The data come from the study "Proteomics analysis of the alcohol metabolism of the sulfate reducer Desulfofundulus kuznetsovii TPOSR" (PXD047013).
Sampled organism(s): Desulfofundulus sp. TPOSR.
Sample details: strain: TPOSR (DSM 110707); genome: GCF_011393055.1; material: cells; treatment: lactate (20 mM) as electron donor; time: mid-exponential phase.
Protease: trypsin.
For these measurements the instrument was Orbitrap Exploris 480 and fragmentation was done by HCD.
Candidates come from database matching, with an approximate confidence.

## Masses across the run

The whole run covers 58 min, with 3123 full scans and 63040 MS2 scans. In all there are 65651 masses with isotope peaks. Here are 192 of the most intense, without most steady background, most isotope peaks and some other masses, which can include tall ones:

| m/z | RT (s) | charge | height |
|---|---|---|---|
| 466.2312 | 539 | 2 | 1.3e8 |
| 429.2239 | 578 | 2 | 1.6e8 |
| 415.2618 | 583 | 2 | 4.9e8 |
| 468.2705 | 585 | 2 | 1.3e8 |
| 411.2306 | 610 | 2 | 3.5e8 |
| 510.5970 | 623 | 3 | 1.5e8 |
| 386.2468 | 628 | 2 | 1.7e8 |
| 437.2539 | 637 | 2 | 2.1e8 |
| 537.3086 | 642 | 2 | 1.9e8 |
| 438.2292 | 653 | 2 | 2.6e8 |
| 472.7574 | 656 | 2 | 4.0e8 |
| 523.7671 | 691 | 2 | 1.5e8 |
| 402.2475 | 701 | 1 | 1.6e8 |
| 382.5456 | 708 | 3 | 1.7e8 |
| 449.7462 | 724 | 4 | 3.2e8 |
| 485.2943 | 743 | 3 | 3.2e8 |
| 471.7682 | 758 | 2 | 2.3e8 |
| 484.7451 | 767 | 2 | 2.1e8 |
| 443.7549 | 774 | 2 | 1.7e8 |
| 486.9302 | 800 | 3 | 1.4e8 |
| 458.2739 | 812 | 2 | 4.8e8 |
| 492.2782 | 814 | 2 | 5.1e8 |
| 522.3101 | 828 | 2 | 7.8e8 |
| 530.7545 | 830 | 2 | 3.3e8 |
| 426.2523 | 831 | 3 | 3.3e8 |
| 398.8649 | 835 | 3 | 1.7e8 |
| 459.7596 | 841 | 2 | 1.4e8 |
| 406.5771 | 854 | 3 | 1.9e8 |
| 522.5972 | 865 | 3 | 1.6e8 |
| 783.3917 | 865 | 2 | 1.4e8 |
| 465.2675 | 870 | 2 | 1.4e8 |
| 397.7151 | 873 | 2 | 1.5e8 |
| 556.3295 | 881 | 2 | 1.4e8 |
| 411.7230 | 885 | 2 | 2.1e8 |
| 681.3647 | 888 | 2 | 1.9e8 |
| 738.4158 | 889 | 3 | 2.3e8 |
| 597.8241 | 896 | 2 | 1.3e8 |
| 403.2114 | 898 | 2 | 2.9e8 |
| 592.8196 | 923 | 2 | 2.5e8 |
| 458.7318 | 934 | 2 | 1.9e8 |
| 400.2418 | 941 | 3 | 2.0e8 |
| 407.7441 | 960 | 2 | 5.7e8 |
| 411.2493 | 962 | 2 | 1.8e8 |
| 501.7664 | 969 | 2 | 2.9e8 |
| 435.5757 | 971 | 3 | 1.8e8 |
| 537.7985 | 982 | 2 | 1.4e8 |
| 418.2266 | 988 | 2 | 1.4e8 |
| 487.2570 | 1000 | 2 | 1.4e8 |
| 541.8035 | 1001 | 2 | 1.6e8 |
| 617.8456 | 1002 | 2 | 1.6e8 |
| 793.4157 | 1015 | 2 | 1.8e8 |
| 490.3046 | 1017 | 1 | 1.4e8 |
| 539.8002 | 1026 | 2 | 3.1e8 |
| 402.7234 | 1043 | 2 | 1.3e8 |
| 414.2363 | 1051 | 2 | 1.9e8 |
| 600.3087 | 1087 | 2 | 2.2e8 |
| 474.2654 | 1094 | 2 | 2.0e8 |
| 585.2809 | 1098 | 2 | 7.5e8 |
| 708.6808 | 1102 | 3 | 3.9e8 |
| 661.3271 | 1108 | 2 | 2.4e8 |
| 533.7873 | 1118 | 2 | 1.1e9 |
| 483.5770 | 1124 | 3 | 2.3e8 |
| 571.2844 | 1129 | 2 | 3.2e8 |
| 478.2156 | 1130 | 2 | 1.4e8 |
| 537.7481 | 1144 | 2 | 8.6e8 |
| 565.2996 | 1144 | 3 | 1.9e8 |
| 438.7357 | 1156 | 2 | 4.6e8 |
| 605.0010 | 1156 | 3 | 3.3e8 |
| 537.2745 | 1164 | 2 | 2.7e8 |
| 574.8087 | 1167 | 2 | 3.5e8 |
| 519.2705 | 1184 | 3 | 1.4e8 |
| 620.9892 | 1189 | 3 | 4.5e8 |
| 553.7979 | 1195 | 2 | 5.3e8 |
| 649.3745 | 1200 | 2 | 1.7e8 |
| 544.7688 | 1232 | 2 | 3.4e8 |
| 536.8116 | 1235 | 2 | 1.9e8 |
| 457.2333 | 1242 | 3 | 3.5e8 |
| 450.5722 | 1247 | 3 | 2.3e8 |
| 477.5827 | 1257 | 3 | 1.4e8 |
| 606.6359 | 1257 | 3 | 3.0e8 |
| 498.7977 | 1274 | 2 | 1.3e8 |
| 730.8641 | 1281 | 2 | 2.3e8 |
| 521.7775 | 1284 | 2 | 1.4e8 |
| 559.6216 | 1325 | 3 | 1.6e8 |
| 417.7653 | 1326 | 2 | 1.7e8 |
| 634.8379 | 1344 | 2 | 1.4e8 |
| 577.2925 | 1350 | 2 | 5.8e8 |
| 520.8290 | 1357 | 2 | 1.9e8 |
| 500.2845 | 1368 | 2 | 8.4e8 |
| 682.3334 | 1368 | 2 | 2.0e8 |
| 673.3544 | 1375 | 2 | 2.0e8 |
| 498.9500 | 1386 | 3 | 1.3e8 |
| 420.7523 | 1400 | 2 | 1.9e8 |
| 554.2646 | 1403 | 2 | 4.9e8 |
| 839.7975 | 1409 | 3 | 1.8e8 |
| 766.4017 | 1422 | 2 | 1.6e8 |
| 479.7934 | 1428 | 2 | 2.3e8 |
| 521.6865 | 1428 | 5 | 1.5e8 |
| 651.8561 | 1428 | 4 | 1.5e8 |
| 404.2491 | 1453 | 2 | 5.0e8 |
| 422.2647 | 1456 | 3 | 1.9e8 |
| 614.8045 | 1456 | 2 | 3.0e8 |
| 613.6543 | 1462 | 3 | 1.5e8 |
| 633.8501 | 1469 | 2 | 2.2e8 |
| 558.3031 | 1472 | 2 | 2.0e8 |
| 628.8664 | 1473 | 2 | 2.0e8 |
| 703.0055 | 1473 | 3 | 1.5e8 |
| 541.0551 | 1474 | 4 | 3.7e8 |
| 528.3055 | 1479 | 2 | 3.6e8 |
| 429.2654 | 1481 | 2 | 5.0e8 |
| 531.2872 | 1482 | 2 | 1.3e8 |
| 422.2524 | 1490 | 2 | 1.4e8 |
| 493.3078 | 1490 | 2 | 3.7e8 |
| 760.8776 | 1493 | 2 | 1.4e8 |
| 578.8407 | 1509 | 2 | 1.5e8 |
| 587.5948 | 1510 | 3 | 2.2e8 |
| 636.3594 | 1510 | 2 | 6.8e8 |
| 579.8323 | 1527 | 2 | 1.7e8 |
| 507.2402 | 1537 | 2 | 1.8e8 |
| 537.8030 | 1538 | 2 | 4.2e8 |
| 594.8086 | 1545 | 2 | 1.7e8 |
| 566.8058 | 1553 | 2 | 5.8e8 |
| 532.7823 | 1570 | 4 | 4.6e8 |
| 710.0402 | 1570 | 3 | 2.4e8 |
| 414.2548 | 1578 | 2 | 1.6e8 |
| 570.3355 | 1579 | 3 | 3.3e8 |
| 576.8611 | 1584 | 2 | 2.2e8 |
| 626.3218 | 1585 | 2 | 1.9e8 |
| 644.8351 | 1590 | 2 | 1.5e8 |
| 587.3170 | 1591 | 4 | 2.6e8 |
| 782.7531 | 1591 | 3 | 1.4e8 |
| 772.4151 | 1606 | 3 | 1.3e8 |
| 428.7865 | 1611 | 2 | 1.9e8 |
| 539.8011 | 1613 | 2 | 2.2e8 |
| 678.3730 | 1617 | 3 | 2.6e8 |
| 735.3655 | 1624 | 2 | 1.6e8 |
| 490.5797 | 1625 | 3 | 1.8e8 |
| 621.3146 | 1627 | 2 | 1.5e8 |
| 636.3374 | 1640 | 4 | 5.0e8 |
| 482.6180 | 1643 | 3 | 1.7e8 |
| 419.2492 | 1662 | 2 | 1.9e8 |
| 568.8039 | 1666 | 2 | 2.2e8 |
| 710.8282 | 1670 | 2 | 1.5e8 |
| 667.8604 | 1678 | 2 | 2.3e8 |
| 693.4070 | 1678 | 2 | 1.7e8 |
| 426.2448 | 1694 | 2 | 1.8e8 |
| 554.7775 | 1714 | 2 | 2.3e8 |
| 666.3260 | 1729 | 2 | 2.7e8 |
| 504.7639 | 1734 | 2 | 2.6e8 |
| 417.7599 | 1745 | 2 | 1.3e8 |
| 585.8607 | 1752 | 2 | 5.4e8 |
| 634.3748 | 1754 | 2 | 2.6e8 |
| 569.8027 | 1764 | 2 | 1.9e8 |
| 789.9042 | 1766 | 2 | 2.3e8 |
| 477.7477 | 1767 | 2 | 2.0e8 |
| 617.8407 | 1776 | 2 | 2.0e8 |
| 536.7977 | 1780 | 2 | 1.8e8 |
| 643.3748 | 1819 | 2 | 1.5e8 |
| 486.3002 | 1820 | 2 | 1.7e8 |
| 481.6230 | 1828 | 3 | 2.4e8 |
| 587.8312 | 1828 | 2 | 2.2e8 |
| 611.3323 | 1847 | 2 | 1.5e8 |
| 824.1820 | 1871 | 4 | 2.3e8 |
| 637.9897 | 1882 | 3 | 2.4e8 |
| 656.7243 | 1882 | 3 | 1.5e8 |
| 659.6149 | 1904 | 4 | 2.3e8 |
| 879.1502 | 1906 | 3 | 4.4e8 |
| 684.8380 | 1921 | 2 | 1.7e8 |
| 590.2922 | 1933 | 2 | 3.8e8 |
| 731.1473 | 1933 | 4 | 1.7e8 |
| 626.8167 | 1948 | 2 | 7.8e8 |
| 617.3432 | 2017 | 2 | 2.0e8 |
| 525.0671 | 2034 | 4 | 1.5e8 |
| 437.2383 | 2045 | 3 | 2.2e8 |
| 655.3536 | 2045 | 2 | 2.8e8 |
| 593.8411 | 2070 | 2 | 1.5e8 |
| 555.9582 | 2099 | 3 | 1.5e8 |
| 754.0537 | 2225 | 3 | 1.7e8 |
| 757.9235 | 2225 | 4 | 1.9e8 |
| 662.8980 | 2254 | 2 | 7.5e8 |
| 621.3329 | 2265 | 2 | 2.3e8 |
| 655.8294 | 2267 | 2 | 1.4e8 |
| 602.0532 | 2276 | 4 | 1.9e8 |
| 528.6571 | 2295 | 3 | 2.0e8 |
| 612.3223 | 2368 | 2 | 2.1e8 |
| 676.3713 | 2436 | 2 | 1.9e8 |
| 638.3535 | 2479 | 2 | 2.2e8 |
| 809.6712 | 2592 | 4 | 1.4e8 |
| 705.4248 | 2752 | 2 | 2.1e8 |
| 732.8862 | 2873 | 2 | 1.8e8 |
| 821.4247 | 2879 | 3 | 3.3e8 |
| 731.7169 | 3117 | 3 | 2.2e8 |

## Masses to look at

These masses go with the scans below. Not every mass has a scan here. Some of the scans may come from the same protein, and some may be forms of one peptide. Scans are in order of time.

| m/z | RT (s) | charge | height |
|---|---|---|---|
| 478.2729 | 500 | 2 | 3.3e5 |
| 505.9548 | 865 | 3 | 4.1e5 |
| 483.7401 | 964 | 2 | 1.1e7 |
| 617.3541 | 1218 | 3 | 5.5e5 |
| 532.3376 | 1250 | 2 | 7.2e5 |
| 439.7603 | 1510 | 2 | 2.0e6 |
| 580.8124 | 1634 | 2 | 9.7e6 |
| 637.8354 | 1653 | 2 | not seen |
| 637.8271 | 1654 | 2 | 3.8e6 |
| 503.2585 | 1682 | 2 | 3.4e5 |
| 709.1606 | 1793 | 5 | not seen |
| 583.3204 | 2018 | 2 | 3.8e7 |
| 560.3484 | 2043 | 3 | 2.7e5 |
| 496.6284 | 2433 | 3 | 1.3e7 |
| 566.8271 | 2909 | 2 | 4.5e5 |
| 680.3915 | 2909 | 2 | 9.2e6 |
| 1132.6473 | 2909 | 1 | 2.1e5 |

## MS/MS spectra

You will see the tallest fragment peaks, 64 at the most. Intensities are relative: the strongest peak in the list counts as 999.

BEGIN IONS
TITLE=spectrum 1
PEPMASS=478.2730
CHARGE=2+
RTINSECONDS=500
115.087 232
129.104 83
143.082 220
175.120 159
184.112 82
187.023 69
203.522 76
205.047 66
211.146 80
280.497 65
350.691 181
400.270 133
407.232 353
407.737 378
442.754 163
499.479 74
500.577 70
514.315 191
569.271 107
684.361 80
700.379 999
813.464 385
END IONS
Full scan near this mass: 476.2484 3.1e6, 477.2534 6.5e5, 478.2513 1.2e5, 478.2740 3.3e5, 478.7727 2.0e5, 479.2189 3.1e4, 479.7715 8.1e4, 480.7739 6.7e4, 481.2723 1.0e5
Fragment annotation:
y1 +R	175.120
y3 +PK	400.270
y4 +N	514.315
y6 +GE	700.379
y6++	350.691
y7 +L	813.464
y7++	407.232
y8++ +A	442.754
b2 +AA	143.082
a2	115.087
Interpretation: AALGENPKR
Confidence in the match: 0.99
Could also be: none

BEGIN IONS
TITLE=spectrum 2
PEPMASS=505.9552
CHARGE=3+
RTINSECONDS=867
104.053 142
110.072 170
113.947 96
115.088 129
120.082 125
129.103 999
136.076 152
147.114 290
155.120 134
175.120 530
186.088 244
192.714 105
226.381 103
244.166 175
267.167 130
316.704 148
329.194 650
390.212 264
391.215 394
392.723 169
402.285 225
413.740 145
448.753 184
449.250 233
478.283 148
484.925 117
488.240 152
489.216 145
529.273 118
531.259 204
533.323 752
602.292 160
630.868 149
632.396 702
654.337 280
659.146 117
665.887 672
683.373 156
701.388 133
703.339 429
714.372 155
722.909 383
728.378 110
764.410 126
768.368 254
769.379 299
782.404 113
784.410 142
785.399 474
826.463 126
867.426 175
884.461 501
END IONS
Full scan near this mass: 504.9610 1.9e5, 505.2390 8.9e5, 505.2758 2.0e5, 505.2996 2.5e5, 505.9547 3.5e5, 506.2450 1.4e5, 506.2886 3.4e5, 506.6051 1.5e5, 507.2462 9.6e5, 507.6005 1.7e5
Fragment annotation:
y1 +R	175.120
y3 +VK	402.285
y4 +M	533.323
y4++	267.167
y5 +V	632.396
y5++	316.704
y12++	665.887
y13++ +N	722.909
b2 +AN	186.088
b8	785.399
b9 +V	884.461
b8-NH3	768.368
b9-NH3	867.426
internal ATR	329.194
Imm-M	104.053
Interpretation: ANATRAEAVVMVKR
Confidence in the match: 0.99
Could also be: none

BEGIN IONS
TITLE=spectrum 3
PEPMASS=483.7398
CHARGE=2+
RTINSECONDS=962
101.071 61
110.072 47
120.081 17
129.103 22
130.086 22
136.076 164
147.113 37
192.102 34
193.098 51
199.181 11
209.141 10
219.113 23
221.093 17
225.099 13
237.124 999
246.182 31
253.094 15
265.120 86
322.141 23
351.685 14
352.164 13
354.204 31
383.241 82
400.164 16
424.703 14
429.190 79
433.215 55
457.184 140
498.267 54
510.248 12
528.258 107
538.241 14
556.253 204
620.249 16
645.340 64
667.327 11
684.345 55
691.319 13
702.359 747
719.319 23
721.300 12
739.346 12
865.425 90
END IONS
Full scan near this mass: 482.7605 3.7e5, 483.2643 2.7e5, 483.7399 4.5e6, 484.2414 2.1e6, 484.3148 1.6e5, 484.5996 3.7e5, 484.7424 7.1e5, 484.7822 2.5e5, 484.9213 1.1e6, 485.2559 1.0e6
Fragment annotation:
y1 +K	147.113
y2 +V	246.182
y3 +H	383.241
y4 +D	498.267
y5 +F	645.340
y6 +G	702.359
y6++	351.685
y7 +Y	865.425
y7++	433.215
b2 +TY	265.120
b3 +G	322.141
b6 +FDH	721.300
y1-H2O	129.103
y1-NH3	130.086
y6-H2O	684.345
y7-NH3++	424.703
a2	237.124
internal YG-CO	193.098
internal YG	221.093
internal DH-CO	225.099
internal DH	253.094
internal DHV	352.164
internal FDH	400.164
internal GFDH	457.184
Imm-H	110.072
Imm-F	120.081
Imm-Y	136.076
Interpretation: TYGFDHVK
Confidence in the match: 0.99
Could also be: none

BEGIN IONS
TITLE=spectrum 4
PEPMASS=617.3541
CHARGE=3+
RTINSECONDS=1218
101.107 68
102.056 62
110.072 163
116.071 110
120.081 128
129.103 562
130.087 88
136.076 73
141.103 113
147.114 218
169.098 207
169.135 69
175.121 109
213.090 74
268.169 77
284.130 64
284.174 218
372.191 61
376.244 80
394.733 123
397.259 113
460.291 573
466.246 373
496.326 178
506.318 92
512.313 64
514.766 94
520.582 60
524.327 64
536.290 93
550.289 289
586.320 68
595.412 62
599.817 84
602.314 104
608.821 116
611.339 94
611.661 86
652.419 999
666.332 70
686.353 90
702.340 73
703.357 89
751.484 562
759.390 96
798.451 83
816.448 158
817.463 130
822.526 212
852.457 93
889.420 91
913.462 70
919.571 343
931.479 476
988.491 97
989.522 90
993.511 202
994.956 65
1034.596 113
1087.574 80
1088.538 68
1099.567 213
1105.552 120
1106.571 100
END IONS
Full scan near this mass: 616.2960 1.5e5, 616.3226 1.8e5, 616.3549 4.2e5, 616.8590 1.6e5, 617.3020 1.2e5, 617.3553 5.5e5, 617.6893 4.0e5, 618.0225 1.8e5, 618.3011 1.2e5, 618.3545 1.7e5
Fragment annotation:
y1 +K	147.114
y2 +H	284.174
y3 +L	397.259
y4 +V	496.326
y6 +GV	652.419
y7 +V	751.484
y7++	376.244
y8 +A	822.526
y9 +P	919.571
y9++	460.291
y10 +D	1034.596
y1-H2O	129.103
y1-NH3	130.087
Imm-K	101.107
Imm-E	102.056
Imm-H	110.072
Interpretation: RTKEDAIDPAVGVVLHK as its M+2 isotope
Confidence in the match: 0.99
Could also be: none

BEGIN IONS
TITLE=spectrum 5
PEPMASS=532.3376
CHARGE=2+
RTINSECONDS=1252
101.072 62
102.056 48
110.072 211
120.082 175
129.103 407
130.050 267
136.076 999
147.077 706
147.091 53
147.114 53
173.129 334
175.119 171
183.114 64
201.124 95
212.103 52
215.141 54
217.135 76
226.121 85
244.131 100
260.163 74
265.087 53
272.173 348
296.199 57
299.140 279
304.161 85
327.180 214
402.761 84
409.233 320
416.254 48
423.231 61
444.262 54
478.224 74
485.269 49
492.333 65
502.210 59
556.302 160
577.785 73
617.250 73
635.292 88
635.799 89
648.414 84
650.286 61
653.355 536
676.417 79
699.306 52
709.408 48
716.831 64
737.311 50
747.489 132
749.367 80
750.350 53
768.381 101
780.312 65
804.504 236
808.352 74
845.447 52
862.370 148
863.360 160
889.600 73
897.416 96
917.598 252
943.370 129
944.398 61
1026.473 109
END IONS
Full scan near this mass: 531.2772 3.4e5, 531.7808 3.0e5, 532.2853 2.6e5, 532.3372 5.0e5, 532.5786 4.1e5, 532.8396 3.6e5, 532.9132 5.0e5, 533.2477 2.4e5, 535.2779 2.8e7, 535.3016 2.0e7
Fragment annotation:
y1 +Q	147.077
y2 +L	260.163
y4 +VG	416.254
y7 +HGV	709.408
b4	492.333
b6 +GV	648.414
b7 +V	747.489
b8 +G	804.504
b8++	402.761
b9 +L	917.598
y1-NH3	130.050
a9	889.600
Imm-Q	101.072
Imm-H	110.072
Interpretation: KLIHGVVGLQ
Confidence in the match: 0.99
Could also be: none

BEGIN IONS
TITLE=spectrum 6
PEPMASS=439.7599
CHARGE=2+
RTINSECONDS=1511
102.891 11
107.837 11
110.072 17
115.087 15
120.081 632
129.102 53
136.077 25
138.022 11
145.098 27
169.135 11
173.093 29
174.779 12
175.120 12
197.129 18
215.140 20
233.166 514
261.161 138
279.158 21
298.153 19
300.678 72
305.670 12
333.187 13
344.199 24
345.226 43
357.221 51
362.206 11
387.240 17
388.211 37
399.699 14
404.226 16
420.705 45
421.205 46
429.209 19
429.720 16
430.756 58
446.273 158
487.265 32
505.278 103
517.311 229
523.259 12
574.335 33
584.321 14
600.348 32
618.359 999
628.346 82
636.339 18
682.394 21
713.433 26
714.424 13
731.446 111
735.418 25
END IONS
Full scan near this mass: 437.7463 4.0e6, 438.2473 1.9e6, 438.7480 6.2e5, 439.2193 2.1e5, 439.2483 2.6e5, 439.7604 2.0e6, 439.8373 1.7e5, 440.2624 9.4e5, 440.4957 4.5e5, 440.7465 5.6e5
Fragment annotation:
y3 +GRL	345.226
y4 +T	446.273
y5 +A	517.311
y6 +T	618.359
y7 +L	731.446
b2 +FL	261.161
b3 +T	362.206
y6-H2O	600.348
y6-H2O++	300.678
y7-H2O	713.433
y7-NH3	714.424
y7-H2O++	357.221
b3-H2O	344.199
a2	233.166
p-H2O++	430.756
internal TA-CO	145.098
internal TA	173.093
internal LT-H2O	197.129
internal LT	215.140
Imm-F	120.081
Interpretation: FLTATGRL
Confidence in the match: 0.99
Could also be: none

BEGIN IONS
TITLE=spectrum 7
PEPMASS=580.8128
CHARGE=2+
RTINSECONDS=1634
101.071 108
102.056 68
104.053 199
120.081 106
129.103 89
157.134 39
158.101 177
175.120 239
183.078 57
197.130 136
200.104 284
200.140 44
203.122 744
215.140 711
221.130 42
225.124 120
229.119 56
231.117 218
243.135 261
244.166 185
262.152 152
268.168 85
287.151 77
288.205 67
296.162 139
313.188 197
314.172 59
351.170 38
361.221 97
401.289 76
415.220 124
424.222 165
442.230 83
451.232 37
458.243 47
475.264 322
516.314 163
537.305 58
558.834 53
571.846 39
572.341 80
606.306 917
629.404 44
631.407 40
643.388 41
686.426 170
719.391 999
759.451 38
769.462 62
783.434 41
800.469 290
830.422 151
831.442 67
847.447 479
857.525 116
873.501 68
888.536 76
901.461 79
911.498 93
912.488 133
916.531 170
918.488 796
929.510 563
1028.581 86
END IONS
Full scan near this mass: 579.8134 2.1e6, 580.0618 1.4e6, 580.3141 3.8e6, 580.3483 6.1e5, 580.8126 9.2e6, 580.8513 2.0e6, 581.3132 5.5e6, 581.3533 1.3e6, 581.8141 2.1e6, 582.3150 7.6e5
Fragment annotation:
y1 +R	175.120
y2 +S	262.152
y3 +V	361.221
y4 +N	475.264
y5 +M	606.306
y6 +L	719.391
y7 +Q	847.447
y8 +A	918.488
b2 +EL	243.135
b3 +A	314.172
b4 +Q	442.230
y4-NH3	458.243
y7-NH3	830.422
y7-H2O++	415.220
y8-NH3	901.461
y8-NH3++	451.232
b2-H2O	225.124
b3-H2O	296.162
b5-H2O	537.305
a1	102.056
a2	215.140
internal AQ	200.104
internal LAQ	313.188
Imm-Q	101.071
Imm-M	104.053
Interpretation: ELAQLMNVSR
Confidence in the match: 0.99
Could also be: none

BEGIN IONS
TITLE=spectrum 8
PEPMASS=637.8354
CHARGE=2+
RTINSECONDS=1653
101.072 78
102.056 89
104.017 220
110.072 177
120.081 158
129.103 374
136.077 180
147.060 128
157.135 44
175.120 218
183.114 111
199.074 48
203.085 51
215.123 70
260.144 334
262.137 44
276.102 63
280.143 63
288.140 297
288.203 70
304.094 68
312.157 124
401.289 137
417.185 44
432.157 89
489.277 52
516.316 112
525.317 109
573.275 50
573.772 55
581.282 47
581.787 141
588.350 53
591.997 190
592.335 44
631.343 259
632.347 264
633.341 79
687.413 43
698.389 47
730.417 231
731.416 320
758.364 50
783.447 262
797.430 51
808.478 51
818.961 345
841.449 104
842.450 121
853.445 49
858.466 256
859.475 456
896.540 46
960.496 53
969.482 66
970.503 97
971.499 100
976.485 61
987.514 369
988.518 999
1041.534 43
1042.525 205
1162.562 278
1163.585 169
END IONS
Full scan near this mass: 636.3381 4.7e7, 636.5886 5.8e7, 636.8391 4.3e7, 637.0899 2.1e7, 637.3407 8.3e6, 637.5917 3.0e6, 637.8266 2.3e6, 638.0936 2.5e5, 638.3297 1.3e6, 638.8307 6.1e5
Fragment annotation:
y1 +R	175.120
y2 +I	288.203
y3 +L	401.289
y4 +D	516.316
y5 +D	631.343
y6 +V	730.417
y7 +Q	858.466
y8 +Q(deam)	987.514
y9++ +C(pam)	581.282
b2 +IC(pam)	288.140
b3 +Q(deam)	417.185
y7-NH3	841.449
y8-H2O	969.482
a2	260.144
internal C(pam)Q(deam)Q	432.157
Imm-Q	101.072
Interpretation: IC(pam)Q(deam)QVDDLIR
Confidence in the match: 0.85
Could also be: none

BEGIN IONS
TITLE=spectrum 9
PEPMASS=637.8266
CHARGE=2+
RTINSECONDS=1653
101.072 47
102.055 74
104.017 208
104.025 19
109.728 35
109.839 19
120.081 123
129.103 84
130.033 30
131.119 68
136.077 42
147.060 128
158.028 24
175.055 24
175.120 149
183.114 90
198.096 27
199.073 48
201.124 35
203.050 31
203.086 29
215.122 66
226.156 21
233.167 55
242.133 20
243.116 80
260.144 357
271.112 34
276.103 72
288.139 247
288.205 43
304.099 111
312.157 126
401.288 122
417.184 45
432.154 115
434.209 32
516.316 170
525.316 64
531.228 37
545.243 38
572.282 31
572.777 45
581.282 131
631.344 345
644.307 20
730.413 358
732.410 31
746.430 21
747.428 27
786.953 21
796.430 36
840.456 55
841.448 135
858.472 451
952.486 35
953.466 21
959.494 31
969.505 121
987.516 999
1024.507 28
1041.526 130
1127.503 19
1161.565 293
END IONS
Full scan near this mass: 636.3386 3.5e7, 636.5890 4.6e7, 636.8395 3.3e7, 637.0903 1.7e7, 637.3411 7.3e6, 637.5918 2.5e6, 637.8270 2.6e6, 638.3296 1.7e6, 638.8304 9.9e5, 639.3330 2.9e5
Same precursor as scan 8 and at about the same time. Shared peaks include scan 8's y2, y3, y4, y5, y6, y7, y8 and y9++.
Fragment annotation:
y1 +R	175.120
y2 +I	288.205
y3 +L	401.288
y4 +D	516.316
y5 +D	631.344
y6 +V	730.413
y7 +Q	858.472
y8 +Q(deam)	987.516
y9 +C(pam)	1161.565
y9++	581.282
b2 +IC(pam)	288.139
b3 +Q(deam)	417.184
b4 +Q	545.243
b5 +V	644.307
y7-H2O	840.456
y7-NH3	841.448
y8-H2O	969.505
y9-H2O++	572.282
y9-NH3++	572.777
a2	260.144
internal C(pam)Q(deam)-CO	276.103
internal C(pam)Q(deam)	304.099
internal C(pam)Q(deam)Q	432.154
internal C(pam)Q(deam)QV	531.228
Imm-Q	101.072
Interpretation: IC(pam)Q(deam)QVDDLIR
Confidence in the match: 0.99
Could also be: none

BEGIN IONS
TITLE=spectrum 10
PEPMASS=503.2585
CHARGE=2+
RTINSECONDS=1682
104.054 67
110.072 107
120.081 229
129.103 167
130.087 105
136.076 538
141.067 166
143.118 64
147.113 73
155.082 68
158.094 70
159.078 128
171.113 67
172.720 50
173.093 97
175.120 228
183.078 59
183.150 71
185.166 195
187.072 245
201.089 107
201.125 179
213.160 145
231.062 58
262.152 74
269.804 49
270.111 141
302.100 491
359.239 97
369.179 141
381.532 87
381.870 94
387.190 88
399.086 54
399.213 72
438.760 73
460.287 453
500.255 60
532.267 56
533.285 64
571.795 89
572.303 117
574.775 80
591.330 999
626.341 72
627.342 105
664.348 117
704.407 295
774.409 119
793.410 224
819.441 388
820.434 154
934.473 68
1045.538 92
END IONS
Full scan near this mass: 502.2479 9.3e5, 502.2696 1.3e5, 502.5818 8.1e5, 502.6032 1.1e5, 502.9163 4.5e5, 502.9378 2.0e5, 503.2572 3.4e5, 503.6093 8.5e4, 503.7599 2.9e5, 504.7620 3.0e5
Fragment annotation:
y1 +R	175.120
y3 +AL	359.239
y4 +T	460.287
y5 +M	591.330
y6 +I	704.407
y7 +D	819.441
y8 +D	934.473
b2 +AD	187.072
b3 +D	302.100
y1-NH3	158.094
a2	159.078
internal TA-H2O	155.082
internal TA	173.093
internal DD	231.062
Imm-M	104.054
Interpretation: ADDIMTALR
Confidence in the match: 0.99
Could also be: none

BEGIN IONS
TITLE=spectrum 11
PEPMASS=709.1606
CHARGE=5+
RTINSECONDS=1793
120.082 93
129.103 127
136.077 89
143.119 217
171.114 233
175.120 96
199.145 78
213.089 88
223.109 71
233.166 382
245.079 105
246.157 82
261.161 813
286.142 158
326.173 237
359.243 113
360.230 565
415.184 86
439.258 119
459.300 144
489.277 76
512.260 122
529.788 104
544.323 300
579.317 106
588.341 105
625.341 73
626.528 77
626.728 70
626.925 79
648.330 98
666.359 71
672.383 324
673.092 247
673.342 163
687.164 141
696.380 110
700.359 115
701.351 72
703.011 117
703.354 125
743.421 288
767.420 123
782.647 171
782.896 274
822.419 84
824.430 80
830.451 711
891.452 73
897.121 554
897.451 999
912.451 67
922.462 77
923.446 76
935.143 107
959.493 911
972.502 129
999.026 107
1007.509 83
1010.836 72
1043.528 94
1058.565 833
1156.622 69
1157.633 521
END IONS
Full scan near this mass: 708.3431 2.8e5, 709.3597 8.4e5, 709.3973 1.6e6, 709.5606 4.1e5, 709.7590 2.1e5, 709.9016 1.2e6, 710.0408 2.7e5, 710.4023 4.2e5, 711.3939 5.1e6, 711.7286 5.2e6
Fragment annotation:
y1 +R	175.120
y4 +HAE	512.260
y5 +I	625.341
y6 +A	696.380
y7 +A	767.420
y18++	1007.509
y24+++	897.121
y26+++ +LL	972.502
b2 +VA	171.114
b3 +N(deam)	286.142
b4 +E	415.184
b28+++	1010.836
a2	143.119
Imm-Y	136.077
y24+++ isotope	897.451
Interpretation: VAN(deam)EPDLLPEASYKEQVKAQEDGYVAAIHAER
Confidence in the match: 0.90
Could also be: none

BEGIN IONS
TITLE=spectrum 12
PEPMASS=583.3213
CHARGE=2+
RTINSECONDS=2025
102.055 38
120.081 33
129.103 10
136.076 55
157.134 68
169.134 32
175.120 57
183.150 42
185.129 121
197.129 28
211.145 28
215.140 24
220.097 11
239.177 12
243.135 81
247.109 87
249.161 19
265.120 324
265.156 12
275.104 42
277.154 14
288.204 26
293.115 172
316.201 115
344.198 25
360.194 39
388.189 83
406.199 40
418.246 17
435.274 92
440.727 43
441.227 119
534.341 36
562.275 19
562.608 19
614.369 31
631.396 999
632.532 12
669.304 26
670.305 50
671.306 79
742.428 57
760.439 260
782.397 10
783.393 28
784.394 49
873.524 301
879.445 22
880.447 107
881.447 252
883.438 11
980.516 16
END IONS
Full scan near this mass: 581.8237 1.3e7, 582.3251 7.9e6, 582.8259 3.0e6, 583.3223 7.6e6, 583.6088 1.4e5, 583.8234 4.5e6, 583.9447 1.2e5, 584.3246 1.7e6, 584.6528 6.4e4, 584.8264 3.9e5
Fragment annotation:
y1 +R	175.120
y2 +I	288.204
y3 +F	435.274
y4 +V	534.341
y5 +P	631.396
y5++	316.201
y6 +E	760.439
y7 +L	873.524
b2 +EY	293.115
b3 +L	406.199
y3-NH3	418.246
y5-NH3	614.369
y6-H2O	742.428
b2-H2O	275.104
b3-H2O	388.189
a1	102.055
a2	265.120
internal PV-CO	169.134
internal PV	197.129
internal LE-CO	215.140
internal LE	243.135
internal YL-CO	249.161
internal YL	277.154
internal PVF	344.198
Imm-F	120.081
Imm-Y	136.076
Interpretation: EYLEPVFIR
Confidence in the match: 0.99
Could also be: none

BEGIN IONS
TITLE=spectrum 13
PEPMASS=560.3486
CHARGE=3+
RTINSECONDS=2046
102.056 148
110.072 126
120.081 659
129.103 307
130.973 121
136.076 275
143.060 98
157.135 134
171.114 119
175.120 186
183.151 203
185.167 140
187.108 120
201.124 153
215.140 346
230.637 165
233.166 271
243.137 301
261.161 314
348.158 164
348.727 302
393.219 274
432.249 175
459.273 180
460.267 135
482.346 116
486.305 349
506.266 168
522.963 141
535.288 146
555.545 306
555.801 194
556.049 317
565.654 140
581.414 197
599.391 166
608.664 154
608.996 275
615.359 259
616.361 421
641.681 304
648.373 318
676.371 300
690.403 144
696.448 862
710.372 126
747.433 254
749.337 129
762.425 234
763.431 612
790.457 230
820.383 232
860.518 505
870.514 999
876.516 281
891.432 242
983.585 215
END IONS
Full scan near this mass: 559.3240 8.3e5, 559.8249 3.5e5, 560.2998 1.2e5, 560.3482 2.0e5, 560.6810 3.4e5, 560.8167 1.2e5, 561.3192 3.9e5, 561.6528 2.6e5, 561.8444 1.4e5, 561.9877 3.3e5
Fragment annotation:
y1 +R	175.120
y4 +ITP	486.305
y5 +L	599.391
y6 +P	696.448
y6++	348.727
b4	482.346
b5 +V	581.414
b8 +SSD	870.514
b9 +I	983.585
b2-NH3++	120.081
b4-NH3++	233.166
Interpretation: RVLLVSSDIPLITPR
Confidence in the match: 0.99
Could also be: none

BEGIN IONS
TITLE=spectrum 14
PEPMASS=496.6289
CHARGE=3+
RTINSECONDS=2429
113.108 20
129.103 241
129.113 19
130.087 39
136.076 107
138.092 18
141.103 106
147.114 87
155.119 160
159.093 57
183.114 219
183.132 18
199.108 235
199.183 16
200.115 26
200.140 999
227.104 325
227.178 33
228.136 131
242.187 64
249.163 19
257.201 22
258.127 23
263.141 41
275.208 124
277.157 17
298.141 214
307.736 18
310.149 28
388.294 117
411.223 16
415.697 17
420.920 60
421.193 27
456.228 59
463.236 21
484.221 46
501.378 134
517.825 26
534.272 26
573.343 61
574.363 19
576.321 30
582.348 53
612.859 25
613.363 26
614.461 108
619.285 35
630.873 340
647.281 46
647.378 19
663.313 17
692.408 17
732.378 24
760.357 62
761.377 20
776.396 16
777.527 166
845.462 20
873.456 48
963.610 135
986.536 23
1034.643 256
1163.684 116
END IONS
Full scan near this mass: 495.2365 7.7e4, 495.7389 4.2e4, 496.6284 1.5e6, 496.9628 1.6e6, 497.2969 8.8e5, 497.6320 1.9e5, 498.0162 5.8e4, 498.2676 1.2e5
Fragment annotation:
y1 +K	147.114
y2 +K	275.208
y3 +L	388.294
y4 +L	501.378
y5 +L	614.461
y5++	307.736
y6 +Y	777.527
y7 +W	963.610
y8 +A	1034.643
y8++	517.825
y9 +E	1163.684
y9++	582.348
y10++ +P	630.873
y10+++	420.920
b2 +NL	228.136
y1-H2O	129.103
y1-NH3	130.087
y9-H2O++	573.343
a2	200.140
internal PE-CO	199.108
internal LL-CO	199.183
internal PE	227.104
internal LL	227.178
internal LK	242.187
internal YL-CO	249.163
internal AW	258.127
internal YL	277.157
internal PEA	298.141
internal LPEA	411.223
internal WYL	463.236
internal PEAW	484.221
internal AWYL	534.272
internal WYLL	576.321
internal PEAWY	647.281
Imm-Y	136.076
Imm-W	159.093
Interpretation: NLPEAWYLLLKK
Confidence in the match: 0.99
Could also be: none

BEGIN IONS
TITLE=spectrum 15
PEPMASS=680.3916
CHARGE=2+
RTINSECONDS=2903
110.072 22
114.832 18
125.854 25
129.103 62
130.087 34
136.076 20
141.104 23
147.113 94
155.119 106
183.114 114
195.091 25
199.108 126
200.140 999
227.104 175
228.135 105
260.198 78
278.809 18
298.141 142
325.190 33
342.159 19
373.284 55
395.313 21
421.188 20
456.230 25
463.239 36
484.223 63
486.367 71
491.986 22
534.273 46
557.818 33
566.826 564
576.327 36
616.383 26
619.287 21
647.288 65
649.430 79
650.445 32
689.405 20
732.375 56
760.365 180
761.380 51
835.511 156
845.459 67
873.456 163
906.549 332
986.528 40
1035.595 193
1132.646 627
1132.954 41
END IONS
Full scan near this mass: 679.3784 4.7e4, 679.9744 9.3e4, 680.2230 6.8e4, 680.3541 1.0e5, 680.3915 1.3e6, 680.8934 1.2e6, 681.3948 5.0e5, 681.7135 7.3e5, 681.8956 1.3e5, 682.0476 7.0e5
Relative to scan 14, the neutral mass is about 128.10 Da lighter. The peaks in common include scan 14's b2 and y1. Moved by the same mass: that scan's y3 to 260.198 (y2 here), y4 to 373.284 (y3 here), y5 to 486.367 (y4 here), y6 to 649.430 (y5 here), y7 to 835.511 (y6 here).
Fragment annotation:
y1 +K	147.113
y2 +L	260.198
y3 +L	373.284
y4 +L	486.367
y5 +Y	649.430
y6 +W	835.511
y7 +A	906.549
y8 +E	1035.595
y9 +P	1132.646
y9++	566.826
b2 +NL	228.135
b3 +P	325.190
y1-H2O	129.103
y1-NH3	130.087
y9-H2O++	557.818
a2	200.140
internal PE-CO	199.108
internal PE	227.104
internal PEA	298.141
internal AWY	421.188
internal WYL	463.239
internal PEAW	484.223
internal AWYL	534.273
internal PEAWY	647.288
internal PEAWYL	760.365
Imm-Y	136.076
Interpretation: NLPEAWYLLLK
Confidence in the match: 0.99
Could also be: none

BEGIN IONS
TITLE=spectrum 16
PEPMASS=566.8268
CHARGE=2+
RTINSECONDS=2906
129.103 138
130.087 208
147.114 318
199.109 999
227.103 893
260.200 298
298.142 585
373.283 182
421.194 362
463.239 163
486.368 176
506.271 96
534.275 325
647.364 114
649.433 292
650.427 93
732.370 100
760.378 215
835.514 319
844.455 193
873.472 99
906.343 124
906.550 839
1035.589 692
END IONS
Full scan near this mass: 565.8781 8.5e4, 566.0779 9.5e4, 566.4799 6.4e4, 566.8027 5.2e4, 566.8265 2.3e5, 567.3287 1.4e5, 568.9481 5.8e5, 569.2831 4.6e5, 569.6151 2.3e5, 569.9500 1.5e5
Relative to scan 15, this peptide measures about 227.13 Da lighter. The two peak together, so the shorter may have broken off the longer in the ion source. The peaks in common include scan 15's y1, y2, y3, y4, y5, y6, y7 and y8.
Fragment annotation:
y1 +K	147.114
y2 +L	260.200
y3 +L	373.283
y4 +L	486.368
y5 +Y	649.433
y6 +W	835.514
y7 +A	906.550
y8 +E	1035.589
b2 +PE	227.103
b3 +A	298.142
b6 +WYL	760.378
y1-H2O	129.103
y1-NH3	130.087
a2	199.109
internal WYL	463.239
internal AWYL	534.275
Interpretation: PEAWYLLLK
Confidence in the match: 0.99
Could also be: none

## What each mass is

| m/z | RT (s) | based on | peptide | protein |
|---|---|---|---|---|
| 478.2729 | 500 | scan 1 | AALGENPKR | Imidazolonepropionase (A0A1M6JLM3) |
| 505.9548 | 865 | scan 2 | ANATRAEAVVMVKR | S-layer homology domain-containing protein (A0A1M6LQ64) |
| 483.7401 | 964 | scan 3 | TYGFDHVK | Thymidylate synthase (A0A1M6IZ61) |
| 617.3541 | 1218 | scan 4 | RTKEDAIDPAVGVVLHK as its M+2 isotope | a variant or close relative of Pyrimidine-nucleoside phosphorylase (A0A1M6I886) |
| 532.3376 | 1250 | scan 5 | KLIHGVVGLQ | Pyrimidine-nucleoside phosphorylase (A0A1M6I886) |
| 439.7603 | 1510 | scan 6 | FLTATGRL | S-layer homology domain-containing protein (A0A1M6LQ64) |
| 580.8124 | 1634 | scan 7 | ELAQLMNVSR | GntR family transcriptional regulator, transcriptional repressor for pyruvate dehydrogenase complex (A0A1M6CW18) |
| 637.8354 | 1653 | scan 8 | IC(pam)Q(deam)QVDDLIR | Thymidylate synthase (A0A1M6IZ61) |
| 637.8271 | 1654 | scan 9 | IC(pam)Q(deam)QVDDLIR | Thymidylate synthase (A0A1M6IZ61) |
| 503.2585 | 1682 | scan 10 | ADDIMTALR | Imidazolonepropionase (A0A1M6JLM3) |
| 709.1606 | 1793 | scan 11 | VAN(deam)EPDLLPEASYKEQVKAQEDGYVAAIHAER | Pyrimidine-nucleoside phosphorylase (A0A1M6I886) |
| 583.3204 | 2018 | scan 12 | EYLEPVFIR | Thymidylate synthase (A0A1M6IZ61) |
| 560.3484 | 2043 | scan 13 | RVLLVSSDIPLITPR | MobA-like NTP transferase domain-containing protein (A0A1M6CUV4) |
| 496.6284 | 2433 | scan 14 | NLPEAWYLLLKK | Thymidylate synthase (A0A1M6IZ61) |
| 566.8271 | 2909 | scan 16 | PEAWYLLLK | Thymidylate synthase (A0A1M6IZ61) |
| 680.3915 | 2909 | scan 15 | NLPEAWYLLLK | Thymidylate synthase (A0A1M6IZ61) |
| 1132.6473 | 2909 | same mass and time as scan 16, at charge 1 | PEAWYLLLK | Thymidylate synthase (A0A1M6IZ61) |

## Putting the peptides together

- Scans 1 and 10: 2 peptides of Imidazolonepropionase (SAMN02745219_02645, A0A1M6JLM3, Desulfofundulus thermosubterraneus). These scans cover residues 149-157 and 227-235 of its 388 residues.
- Scans 2 and 6: 2 peptides of S-layer homology domain-containing protein (SAMN02745219_03213, A0A1M6LQ64, Desulfofundulus thermosubterraneus). These scans cover residues 779-800 of its 800 residues.
- Scans 3, 8, 9, 12, 14, 15 and 16: 6 peptides of Thymidylate synthase (SAMN02745219_02458, A0A1M6IZ61, Desulfofundulus thermosubterraneus). These scans cover residues 7-15, 18-29, 119-128 and 132-139 of its 248 residues.
- Scans 4, 5 and 11: 3 peptides of Pyrimidine-nucleoside phosphorylase (SAMN02745219_02242, A0A1M6I886, Desulfofundulus thermosubterraneus) or of its close relatives.